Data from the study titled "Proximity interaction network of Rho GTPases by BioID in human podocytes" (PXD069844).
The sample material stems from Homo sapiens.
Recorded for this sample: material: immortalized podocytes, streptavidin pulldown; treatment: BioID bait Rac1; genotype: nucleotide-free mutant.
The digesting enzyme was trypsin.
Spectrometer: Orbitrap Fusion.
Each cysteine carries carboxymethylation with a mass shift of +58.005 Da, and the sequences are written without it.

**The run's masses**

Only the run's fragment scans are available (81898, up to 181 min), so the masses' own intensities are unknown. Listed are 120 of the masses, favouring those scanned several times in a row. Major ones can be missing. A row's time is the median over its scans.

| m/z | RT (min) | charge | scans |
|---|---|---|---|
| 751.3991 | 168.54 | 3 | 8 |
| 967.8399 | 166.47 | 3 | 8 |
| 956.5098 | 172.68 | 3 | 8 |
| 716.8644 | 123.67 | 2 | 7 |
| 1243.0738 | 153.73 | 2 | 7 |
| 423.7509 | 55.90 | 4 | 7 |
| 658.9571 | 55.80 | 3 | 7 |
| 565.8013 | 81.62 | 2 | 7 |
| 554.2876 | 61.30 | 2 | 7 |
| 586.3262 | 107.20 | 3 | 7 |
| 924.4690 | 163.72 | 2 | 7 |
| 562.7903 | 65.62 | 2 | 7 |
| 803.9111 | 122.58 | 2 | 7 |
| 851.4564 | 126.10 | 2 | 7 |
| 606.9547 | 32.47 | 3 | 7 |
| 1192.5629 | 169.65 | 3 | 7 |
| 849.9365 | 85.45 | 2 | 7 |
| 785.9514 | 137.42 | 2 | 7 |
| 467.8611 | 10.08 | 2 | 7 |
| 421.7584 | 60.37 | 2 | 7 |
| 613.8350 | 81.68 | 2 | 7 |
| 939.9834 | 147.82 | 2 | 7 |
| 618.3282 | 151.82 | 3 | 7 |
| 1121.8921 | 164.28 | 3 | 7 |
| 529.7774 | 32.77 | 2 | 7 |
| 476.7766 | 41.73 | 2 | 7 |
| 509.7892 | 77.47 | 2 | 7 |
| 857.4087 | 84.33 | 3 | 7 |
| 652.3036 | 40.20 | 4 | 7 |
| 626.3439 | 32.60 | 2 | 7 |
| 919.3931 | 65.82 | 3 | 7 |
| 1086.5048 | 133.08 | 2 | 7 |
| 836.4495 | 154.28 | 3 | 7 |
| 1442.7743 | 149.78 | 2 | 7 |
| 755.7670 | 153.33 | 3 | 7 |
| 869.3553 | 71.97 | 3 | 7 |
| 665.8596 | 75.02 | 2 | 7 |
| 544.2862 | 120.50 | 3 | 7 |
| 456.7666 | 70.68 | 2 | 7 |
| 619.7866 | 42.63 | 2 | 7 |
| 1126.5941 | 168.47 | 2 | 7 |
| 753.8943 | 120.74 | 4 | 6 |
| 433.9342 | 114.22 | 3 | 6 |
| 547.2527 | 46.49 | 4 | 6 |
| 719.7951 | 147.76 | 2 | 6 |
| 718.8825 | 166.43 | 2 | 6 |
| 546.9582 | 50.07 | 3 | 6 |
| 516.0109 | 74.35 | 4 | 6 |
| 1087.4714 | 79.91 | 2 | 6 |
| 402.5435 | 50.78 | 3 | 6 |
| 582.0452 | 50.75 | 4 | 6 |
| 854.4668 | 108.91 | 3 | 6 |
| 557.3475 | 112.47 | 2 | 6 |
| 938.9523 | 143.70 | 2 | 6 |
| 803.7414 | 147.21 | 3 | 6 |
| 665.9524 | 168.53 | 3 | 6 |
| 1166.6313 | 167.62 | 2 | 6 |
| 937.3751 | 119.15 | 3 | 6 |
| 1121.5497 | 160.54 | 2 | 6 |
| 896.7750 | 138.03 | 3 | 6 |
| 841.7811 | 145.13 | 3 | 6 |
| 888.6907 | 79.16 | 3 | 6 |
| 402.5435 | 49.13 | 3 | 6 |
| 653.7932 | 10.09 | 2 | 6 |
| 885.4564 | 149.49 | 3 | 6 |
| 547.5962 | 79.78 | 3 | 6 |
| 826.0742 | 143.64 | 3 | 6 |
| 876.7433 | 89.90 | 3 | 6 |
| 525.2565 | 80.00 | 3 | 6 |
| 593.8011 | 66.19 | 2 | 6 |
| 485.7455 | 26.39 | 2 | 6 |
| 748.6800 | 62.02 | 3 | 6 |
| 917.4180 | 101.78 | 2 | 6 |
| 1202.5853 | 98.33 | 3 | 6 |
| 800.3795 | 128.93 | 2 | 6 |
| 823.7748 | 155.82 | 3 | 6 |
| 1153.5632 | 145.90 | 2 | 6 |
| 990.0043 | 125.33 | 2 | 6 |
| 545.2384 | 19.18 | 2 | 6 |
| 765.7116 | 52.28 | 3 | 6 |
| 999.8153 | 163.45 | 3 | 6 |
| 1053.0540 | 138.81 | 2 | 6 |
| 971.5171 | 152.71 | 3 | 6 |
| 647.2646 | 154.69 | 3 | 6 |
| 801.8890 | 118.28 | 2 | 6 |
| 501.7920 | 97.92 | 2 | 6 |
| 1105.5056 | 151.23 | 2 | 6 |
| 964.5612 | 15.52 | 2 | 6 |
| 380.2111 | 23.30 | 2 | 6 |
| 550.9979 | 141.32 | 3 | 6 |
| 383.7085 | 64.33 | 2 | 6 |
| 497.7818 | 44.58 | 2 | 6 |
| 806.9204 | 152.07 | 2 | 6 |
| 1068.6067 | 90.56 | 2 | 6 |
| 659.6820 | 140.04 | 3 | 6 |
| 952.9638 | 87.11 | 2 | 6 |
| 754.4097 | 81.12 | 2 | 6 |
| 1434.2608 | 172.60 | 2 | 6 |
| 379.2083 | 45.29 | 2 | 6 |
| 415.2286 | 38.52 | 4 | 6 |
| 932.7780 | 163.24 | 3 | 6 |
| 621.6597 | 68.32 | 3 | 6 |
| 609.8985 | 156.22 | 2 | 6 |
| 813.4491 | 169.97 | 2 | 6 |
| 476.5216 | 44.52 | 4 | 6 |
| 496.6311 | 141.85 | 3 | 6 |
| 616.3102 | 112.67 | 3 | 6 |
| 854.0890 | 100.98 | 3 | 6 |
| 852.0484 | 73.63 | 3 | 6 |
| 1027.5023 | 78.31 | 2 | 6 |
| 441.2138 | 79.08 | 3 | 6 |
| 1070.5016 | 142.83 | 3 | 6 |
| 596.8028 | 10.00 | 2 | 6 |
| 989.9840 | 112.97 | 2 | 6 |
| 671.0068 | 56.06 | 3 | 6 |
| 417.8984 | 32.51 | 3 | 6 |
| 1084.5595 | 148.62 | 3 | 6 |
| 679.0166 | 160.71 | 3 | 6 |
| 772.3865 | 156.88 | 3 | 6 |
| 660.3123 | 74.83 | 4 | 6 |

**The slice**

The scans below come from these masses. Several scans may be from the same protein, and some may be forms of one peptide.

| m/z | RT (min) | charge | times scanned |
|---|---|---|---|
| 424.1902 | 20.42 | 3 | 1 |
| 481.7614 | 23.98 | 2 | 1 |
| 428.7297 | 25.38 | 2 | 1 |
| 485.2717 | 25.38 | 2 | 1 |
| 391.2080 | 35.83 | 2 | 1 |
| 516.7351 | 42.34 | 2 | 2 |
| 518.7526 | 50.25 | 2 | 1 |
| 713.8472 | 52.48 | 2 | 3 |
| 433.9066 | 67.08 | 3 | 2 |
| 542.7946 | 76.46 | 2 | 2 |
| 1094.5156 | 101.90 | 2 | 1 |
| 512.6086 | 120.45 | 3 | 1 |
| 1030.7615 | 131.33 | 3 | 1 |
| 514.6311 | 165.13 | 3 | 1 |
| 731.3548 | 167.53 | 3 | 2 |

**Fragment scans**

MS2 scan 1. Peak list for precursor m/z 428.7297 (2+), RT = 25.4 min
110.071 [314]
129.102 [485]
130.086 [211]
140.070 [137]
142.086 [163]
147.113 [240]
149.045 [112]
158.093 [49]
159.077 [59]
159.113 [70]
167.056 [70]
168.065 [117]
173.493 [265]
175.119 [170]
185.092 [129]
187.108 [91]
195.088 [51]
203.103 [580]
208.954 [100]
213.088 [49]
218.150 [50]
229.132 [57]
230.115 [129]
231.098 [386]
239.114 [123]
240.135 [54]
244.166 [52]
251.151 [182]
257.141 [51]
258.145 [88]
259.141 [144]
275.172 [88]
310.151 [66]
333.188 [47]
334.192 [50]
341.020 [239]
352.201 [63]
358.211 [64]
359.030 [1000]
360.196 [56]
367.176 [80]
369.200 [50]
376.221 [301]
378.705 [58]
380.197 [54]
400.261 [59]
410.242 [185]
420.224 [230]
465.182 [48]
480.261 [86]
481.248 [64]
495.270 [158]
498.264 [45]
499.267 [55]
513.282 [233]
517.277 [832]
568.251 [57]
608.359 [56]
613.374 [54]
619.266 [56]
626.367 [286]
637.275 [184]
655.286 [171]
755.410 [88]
Peak annotations:
mz,ion
147.113,y1 +K
275.172,y2 +Q
376.221,y3 +T
513.282,y4 +H
257.141,y4²⁺
626.367,y5 +L
755.410,y6 +E
231.098,b2 +TE
481.248,b4 +LH
129.102,y1-H2O
130.086,y1-NH3
258.145,y2-NH3
358.211,y3-H2O
495.270,y4-H2O
608.359,y5-H2O
369.200,y6-H2O²⁺
213.088,b2-H2O
203.103,a2
420.224,precursor-NH3²⁺
334.192,LHT-H2O internal
352.201,LHT internal
367.176,HTQ internal
380.197,ELH internal
480.261,LHTQ internal
110.071,imm(H)
Sequence: TELHTQK, probability 99%
Source protein: Serine/threonine-protein kinase MRCK alpha (CDC42BPA, Q5VT25)

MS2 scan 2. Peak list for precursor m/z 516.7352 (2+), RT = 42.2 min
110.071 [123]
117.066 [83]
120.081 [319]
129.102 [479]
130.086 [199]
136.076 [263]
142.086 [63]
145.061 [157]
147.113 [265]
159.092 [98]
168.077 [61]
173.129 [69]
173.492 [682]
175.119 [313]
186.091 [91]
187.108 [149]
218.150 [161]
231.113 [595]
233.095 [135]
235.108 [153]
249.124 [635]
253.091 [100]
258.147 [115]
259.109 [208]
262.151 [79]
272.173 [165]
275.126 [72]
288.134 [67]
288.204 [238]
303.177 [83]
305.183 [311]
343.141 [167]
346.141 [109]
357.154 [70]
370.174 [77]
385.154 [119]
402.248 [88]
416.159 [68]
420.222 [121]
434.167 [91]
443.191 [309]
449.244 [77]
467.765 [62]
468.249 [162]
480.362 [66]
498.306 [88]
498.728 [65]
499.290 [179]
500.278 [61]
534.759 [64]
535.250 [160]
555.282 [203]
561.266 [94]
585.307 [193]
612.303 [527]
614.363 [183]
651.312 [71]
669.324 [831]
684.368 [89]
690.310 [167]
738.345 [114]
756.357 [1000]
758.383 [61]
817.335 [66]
Peak annotations:
mz,ion
147.113,y1 +K
218.150,y2 +A
305.183,y3 +S
468.249,y4 +Y
555.282,y5 +S
612.303,y6 +G
669.324,y7 +G
756.357,y8 +S
129.102,y1-H2O
130.086,y1-NH3
651.312,y7-H2O
738.345,y8-H2O
370.174,y8-NH3²⁺
259.109,b2-H2O
346.141,b3-H2O
249.124,a2
117.066,SG-CO internal
145.061,SG internal
235.108,FS internal
120.081,imm(F)
136.076,imm(Y)
Sequence: EFSGGSYSAK, probability 99%
Source protein: Serine/threonine-protein kinase MRCK alpha (CDC42BPA, Q5VT25)

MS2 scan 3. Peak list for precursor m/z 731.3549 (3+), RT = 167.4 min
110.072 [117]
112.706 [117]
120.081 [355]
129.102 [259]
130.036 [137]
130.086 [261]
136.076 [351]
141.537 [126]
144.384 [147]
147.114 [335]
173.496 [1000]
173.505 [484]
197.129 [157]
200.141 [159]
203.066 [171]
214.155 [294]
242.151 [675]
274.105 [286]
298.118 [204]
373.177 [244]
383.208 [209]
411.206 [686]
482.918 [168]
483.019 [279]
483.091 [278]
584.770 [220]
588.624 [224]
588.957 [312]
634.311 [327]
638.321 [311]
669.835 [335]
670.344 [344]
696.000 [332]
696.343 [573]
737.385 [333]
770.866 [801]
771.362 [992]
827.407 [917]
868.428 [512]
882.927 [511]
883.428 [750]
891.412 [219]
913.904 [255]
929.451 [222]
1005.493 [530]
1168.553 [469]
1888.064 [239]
Peak annotations:
mz,ion
147.114,y1 +K
638.321,y5
737.385,y6 +V
868.428,y7 +M
1005.493,y8 +H
1168.553,y9 +Y
584.770,y9²⁺
634.311,y10²⁺ +V
669.835,y11²⁺ +A
770.866,y13²⁺ +SD
827.407,y14²⁺ +I
298.118,b2 +(pyro)-QW
411.206,b3 +I
129.102,y1-H2O
130.086,y1-NH3
200.141,y2-H2O
882.927,y15-NH3²⁺
383.208,a3
203.066,SD internal
214.155,IQ-CO internal
242.151,IQ internal
274.105,SDA internal
373.177,SDAV internal
110.072,imm(H)
136.076,imm(Y)
771.362,y13²⁺ 13C
883.428,y15-NH3²⁺ 13C
Sequence: (pyro)-QWIQISDAVYHMVYEQAK, probability 99%
Source protein: Protein Niban 2 (NIBAN2, Q96TA1)

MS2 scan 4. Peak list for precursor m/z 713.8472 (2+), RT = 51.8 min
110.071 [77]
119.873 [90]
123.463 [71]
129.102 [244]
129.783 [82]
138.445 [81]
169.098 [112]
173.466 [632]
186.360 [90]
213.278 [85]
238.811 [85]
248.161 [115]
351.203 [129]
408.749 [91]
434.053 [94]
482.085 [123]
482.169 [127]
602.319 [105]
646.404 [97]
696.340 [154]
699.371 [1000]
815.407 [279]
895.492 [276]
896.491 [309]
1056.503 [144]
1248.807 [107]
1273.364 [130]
Peak annotations:
mz,ion
248.161,y2 +TK
602.319,y5 +PEQ
699.371,y6 +P
895.492,y8 +PV
1056.503,y9 +C
169.098,b2 +AP
129.102,y1-H2O
896.491,y8 13C
Sequence: APTTCPVPPEQTK, probability 99%
Source protein: Serine/threonine-protein kinase MRCK alpha (CDC42BPA, Q5VT25)

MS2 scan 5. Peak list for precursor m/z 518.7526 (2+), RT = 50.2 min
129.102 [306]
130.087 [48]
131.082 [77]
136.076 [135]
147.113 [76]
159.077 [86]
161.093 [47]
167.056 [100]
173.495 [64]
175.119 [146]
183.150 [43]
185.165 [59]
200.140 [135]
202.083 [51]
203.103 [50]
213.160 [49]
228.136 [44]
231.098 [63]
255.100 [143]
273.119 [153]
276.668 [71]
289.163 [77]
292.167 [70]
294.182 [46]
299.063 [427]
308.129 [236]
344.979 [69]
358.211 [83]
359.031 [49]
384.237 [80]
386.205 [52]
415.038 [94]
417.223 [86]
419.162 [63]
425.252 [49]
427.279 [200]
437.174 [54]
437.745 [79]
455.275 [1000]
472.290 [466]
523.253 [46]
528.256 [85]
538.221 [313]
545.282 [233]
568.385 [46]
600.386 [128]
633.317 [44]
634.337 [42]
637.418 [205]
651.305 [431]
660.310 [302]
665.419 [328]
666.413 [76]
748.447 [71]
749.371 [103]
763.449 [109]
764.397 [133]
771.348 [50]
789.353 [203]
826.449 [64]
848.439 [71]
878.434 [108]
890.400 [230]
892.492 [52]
Peak annotations:
mz,ion
147.113,y1 +K
308.129,y2 +C
437.174,y3 +E
538.221,y4 +T
651.305,y5 +I
764.397,y6 +I
878.434,y7 +N
159.077,b2 +AS
273.119,b3 +N
386.205,b4 +I
890.400,b8
129.102,y1-H2O
130.087,y1-NH3
419.162,y3-H2O
131.082,a2
358.211,a4
Sequence: ASNIITECK, probability 99%
Source protein: Serine/threonine-protein kinase MRCK alpha (CDC42BPA, Q5VT25)
Probably co-isolated: RGLGAPLTEDQQNR [z=3] - y1 175.119, y2 289.163, b4 384.237, y3 417.223, b5 455.275, y4 545.282, y5 660.310, y6 789.353

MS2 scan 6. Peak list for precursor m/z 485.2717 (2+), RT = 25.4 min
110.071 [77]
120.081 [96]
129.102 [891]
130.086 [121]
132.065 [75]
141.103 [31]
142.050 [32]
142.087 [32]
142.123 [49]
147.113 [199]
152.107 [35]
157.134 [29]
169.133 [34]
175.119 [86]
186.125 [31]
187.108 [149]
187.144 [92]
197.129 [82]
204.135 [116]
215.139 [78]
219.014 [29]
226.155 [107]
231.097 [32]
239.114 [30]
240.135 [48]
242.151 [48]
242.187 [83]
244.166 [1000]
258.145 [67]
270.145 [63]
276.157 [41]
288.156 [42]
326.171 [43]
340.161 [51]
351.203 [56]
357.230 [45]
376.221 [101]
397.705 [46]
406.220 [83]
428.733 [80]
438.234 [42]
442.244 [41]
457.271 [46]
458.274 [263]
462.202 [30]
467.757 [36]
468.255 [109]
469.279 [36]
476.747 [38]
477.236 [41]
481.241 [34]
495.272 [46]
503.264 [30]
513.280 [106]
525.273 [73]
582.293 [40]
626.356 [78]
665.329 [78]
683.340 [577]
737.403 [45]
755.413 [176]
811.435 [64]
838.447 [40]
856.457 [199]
Compared with scan 1, this peptide measures about 113.08 Da heavier. The peaks in common include that scan's y1, y3, y4, y5 and y6.
Peak annotations:
mz,ion
147.113,y1 +K
376.221,y3 +TQ
513.280,y4 +H
626.356,y5 +L
755.413,y6 +E
856.457,y7 +T
428.733,y7²⁺
215.139,b2 +LT
457.271,b4 +EL
129.102,y1-H2O
130.086,y1-NH3
258.145,y2-NH3
495.272,y4-H2O
737.403,y6-H2O
838.447,y7-H2O
197.129,b2-H2O
326.171,b3-H2O
187.144,a2
481.241,TELH internal
110.071,imm(H)
Sequence: LTELHTQK, probability 99%
Source protein: Serine/threonine-protein kinase MRCK alpha (CDC42BPA, Q5VT25)

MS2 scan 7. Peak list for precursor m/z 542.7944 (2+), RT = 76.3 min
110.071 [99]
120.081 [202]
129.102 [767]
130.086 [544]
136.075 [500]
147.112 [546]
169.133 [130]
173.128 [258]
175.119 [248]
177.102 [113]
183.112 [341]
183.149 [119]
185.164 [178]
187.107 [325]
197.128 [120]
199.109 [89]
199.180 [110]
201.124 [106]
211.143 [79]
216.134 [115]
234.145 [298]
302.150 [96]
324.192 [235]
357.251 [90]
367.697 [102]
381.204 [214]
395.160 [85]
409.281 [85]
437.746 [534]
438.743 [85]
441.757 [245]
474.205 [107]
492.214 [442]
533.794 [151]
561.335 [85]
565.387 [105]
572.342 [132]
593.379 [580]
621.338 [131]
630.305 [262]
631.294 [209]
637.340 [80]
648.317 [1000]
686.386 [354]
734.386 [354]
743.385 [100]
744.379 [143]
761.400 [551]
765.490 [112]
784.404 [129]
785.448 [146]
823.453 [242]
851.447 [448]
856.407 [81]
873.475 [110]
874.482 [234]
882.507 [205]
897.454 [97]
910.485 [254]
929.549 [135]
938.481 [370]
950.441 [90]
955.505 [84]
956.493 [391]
Peak annotations:
mz,ion
147.112,y1 +K
234.145,y2 +S
395.160,y3 +C
492.214,y4 +P
648.317,y5 +R
761.400,y6 +I
381.204,y6²⁺
874.482,y7 +L
437.746,y7²⁺
324.192,b3 +(pyro)-QVL
593.379,b5 +IR
851.447,b7 +PC
938.481,b8 +S
129.102,y1-H2O
130.086,y1-NH3
216.134,y2-H2O
474.205,y4-H2O
630.305,y5-H2O
631.294,y5-NH3
743.385,y6-H2O
744.379,y6-NH3
183.112,a2
565.387,a5
823.453,a7
910.485,a8
533.794,precursor-H2O²⁺
Sequence: (pyro)-QVLIRPCSK, probability 99%
Source protein: Small ribosomal subunit protein uS8 (RPS15A, P62244)

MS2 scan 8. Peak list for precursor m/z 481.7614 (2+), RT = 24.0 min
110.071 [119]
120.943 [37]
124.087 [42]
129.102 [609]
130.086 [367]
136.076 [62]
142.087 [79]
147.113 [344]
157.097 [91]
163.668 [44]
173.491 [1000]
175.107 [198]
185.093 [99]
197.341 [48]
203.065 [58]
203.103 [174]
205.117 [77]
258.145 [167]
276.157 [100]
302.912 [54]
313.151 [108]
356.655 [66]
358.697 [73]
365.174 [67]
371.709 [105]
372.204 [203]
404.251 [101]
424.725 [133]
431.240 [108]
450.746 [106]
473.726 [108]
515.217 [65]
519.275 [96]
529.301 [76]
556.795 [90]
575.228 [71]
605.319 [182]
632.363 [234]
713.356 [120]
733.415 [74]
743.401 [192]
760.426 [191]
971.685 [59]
Peak annotations:
mz,ion
147.113,y1 +K
276.157,y2 +E
404.251,y3 +K
519.275,y4 +D
632.363,y5 +L
129.102,y1-H2O
130.086,y1-NH3
258.145,y2-H2O
313.151,b3-H2O
Sequence: KDSLDKEK, probability 98%
Source protein: Ceruloplasmin (CP, P00450)

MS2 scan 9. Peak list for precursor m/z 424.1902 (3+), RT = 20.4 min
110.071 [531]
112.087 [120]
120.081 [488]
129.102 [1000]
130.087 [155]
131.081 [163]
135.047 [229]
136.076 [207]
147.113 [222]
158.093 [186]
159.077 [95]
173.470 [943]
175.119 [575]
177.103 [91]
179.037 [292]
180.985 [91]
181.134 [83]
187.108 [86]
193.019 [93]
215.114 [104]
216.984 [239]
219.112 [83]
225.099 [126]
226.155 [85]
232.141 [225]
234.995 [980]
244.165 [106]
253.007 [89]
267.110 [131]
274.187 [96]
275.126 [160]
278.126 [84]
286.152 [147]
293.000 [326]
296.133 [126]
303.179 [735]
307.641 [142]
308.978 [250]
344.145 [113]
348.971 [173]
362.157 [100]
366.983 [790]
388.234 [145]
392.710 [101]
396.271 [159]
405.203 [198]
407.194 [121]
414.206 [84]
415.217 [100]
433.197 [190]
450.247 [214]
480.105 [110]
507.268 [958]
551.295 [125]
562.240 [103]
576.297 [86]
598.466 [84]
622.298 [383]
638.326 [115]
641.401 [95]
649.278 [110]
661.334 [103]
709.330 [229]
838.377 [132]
Peak annotations:
mz,ion
175.119,y1 +R
232.141,y2 +G
303.179,y3 +A
450.247,y4 +F
507.268,y5 +G
622.298,y6 +N(deam)
709.330,y7 +S
838.377,y8 +E
159.077,b2 +AS
296.133,b3 +H
433.197,b4 +H
562.240,b5 +E
649.278,b6 +S
158.093,y1-NH3
215.114,y2-NH3
286.152,y3-NH3
278.126,b3-H2O
131.081,a2
405.203,a4
344.145,SHH-H2O internal
362.157,SHH internal
110.071,imm(H)
112.087,imm(R-NH3)
120.081,imm(F)
Sequence: ASHHESN(deam)GFAGR, probability 99%
Source protein: Isoform 6 of Mitogen-activated protein kinase kinase kinase kinase 4 (MAP4K4, O95819-6)

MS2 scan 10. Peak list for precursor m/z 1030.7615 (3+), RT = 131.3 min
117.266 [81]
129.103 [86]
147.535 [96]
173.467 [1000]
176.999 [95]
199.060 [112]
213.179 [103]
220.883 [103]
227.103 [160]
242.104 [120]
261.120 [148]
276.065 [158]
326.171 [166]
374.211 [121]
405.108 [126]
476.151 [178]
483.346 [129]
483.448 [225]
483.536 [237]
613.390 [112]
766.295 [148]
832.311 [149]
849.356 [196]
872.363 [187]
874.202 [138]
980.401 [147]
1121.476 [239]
Peak annotations:
mz,ion
766.295,y6
980.401,y8 +DV
1121.476,y20²⁺
276.065,b2 +NC
405.108,b3 +E
476.151,b4 +A
849.356,b7 +PYI
129.103,y1-H2O
832.311,b7-NH3
326.171,PEV internal
374.211,PYI internal
Sequence: NCEAPYIPEVSSPTDTSNFDVDDDCLK, probability 60%
Source protein: Serine/threonine-protein kinase MRCK alpha (CDC42BPA, Q5VT25), if the peptide is right

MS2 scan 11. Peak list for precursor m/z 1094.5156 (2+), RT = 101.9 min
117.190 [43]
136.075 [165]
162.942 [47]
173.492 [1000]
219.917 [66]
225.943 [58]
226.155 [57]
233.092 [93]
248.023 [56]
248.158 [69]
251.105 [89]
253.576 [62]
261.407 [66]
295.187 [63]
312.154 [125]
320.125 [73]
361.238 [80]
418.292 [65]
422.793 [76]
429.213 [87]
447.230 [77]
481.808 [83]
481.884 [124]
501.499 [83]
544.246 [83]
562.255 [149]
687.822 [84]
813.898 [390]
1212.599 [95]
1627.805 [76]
Peak annotations:
mz,ion
248.158,y2 +TK
361.238,y3 +I
1212.599,y10
813.898,y14²⁺
312.154,b3 +(pyro)-QIS
562.255,b5 +YS
544.246,b5-H2O
136.075,imm(Y)
Sequence: (pyro)-QISYSPGVCSIEHQQEITK, probability 90%
Source protein: Serine/threonine-protein kinase MRCK alpha (CDC42BPA, Q5VT25)

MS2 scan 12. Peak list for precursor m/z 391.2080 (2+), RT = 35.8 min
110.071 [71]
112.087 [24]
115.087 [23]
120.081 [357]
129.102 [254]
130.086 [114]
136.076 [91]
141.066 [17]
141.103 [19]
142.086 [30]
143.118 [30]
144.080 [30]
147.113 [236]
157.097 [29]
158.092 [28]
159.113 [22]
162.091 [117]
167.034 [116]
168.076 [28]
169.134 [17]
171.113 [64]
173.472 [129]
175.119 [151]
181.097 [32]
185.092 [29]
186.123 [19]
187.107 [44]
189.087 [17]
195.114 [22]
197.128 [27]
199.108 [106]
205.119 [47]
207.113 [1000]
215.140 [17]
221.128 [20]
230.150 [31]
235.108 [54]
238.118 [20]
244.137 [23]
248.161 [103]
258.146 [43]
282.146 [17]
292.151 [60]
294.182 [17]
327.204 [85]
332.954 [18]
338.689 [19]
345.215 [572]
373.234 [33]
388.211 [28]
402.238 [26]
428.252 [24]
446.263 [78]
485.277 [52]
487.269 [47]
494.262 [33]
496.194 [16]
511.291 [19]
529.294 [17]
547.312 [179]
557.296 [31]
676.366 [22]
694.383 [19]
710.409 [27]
Peak annotations:
mz,ion
147.113,y1 +K
248.161,y2 +T
345.215,y3 +P
446.263,y4 +T
547.312,y5 +T
694.383,y6 +F
235.108,b2 +SF
129.102,y1-H2O
130.086,y1-NH3
230.150,y2-H2O
327.204,y3-H2O
428.252,y4-H2O
529.294,y5-H2O
676.366,y6-H2O
338.689,y6-H2O²⁺
207.113,a2
171.113,TP-CO internal
181.097,TP-H2O internal
199.108,TP internal
120.081,imm(F)
Sequence: SFTTPTK, probability 99%
Source protein: Serine/threonine-protein kinase MRCK alpha (CDC42BPA, Q5VT25) (or a close relative)

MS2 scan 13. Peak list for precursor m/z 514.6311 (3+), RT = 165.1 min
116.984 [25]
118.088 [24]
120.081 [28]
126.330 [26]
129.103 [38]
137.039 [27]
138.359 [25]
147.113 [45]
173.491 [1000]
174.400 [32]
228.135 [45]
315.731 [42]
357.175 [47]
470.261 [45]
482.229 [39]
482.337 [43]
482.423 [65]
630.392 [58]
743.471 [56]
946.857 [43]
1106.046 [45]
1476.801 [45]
Peak annotations:
mz,ion
147.113,y1 +K
630.392,y5
743.471,y6 +I
228.135,b2 +NL
357.175,b3 +E
470.261,b4 +L
129.103,y1-H2O
Sequence: NLELLSEIEQLIK, probability 99%
Source protein: Serine/threonine-protein kinase MRCK alpha (CDC42BPA, Q5VT25)

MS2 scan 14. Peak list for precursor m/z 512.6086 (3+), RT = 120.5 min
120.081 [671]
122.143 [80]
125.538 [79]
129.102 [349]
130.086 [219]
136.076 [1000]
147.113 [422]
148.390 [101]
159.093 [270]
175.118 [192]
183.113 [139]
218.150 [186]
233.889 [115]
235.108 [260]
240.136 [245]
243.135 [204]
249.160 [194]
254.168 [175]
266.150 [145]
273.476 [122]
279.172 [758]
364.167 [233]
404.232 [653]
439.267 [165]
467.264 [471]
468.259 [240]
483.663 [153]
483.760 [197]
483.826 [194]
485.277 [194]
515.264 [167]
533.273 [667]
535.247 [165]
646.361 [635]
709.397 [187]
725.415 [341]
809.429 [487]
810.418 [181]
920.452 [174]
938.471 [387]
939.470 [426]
Peak annotations:
mz,ion
147.113,y1 +K
218.150,y2 +A
404.232,y3 +W
533.273,y4 +E
646.361,y5 +L
809.429,y6 +Y
938.471,y7 +E
485.277,b4
243.135,b4²⁺
129.102,y1-H2O
130.086,y1-NH3
515.264,y4-H2O
920.452,y7-H2O
240.136,b2-H2O
467.264,b4-H2O
709.397,b6-H2O
535.247,EYLE internal
136.076,imm(Y)
159.093,imm(W)
939.470,y7 13C
Sequence: EKNILEYLEWAK, probability 99%
Source protein: Serine/threonine-protein kinase MRCK alpha (CDC42BPA, Q5VT25)

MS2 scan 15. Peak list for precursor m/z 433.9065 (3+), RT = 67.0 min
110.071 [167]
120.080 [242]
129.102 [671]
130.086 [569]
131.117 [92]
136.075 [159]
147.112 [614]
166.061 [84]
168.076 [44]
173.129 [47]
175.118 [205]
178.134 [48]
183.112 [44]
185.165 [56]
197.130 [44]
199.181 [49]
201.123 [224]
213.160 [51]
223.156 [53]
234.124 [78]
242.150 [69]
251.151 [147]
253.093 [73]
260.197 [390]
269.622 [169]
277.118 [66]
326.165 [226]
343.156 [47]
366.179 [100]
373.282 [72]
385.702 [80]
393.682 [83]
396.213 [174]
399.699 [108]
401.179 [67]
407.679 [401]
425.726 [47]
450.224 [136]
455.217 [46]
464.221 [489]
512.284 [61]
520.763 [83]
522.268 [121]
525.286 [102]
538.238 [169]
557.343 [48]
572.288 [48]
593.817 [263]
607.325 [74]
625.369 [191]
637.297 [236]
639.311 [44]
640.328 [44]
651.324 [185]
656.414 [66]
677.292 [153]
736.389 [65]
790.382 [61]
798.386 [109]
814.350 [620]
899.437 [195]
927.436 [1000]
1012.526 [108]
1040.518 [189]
Peak annotations:
mz,ion
147.112,y1 +K
260.197,y2 +L
373.282,y3 +I
525.286,y8²⁺
593.817,y9²⁺ +H
396.213,y9³⁺
251.151,b2 +LH
651.324,b5 +RED
326.165,b5²⁺
798.386,b6 +F
399.699,b6²⁺
927.436,b7 +E
464.221,b7²⁺
1040.518,b8 +I
520.763,b8²⁺
129.102,y1-H2O
130.086,y1-NH3
455.217,b7-H2O²⁺
223.156,a2
899.437,a7
1012.526,a8
277.118,FE internal
401.179,RED internal
538.238,HRED internal
110.071,imm(H)
120.080,imm(F)
Sequence: LHREDFEILK, probability 50%; alternatively LHREDFEIIK, probability 50%
Source protein: Serine/threonine-protein kinase MRCK alpha (CDC42BPA, Q5VT25) (or a close relative)

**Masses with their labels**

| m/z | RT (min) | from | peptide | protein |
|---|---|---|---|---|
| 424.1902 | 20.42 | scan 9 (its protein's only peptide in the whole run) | ASHHESN(deam)GFAGR | MAP4K4 (rests on one peptide) |
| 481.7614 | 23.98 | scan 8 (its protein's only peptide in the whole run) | KDSLDKEK | CP (rests on one peptide) |
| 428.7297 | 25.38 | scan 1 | TELHTQK | CDC42BPA |
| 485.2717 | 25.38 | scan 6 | LTELHTQK | CDC42BPA |
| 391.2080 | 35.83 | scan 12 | SFTTPTK | CDC42BPA (or a close relative) |
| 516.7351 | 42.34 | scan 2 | EFSGGSYSAK | CDC42BPA |
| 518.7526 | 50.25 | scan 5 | ASNIITECK | CDC42BPA |
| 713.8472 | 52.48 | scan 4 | APTTCPVPPEQTK | CDC42BPA |
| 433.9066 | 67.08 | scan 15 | LHREDFEILK (I or L uncertain) | CDC42BPA (or a close relative) |
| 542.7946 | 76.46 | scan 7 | (pyro)-QVLIRPCSK | RPS15A |
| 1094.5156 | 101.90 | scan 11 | (pyro)-QISYSPGVCSIEHQQEITK | CDC42BPA |
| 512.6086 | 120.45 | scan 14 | EKNILEYLEWAK | CDC42BPA |
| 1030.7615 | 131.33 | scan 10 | NCEAPYIPEVSSPTDTSNFDVDDDCLK (uncertain) | CDC42BPA, if the peptide is right |
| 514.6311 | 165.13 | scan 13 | NLELLSEIEQLIK | CDC42BPA |
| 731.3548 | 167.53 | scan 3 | (pyro)-QWIQISDAVYHMVYEQAK | NIBAN2 |

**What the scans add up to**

- Scans 1, 2, 4, 5, 6, 11, 12, 13, 14 and 15: 10 peptides of Serine/threonine-protein kinase MRCK alpha (CDC42BPA, Q5VT25). These scans cover residues 50-61, 72-81, 586-593, 670-688, 905-913, 921-933, 1019-1025, 1058-1070 and 1649-1658 of its 1732 residues. 2 of the peptides could also come from a close relative. Scan 10 may belong here too.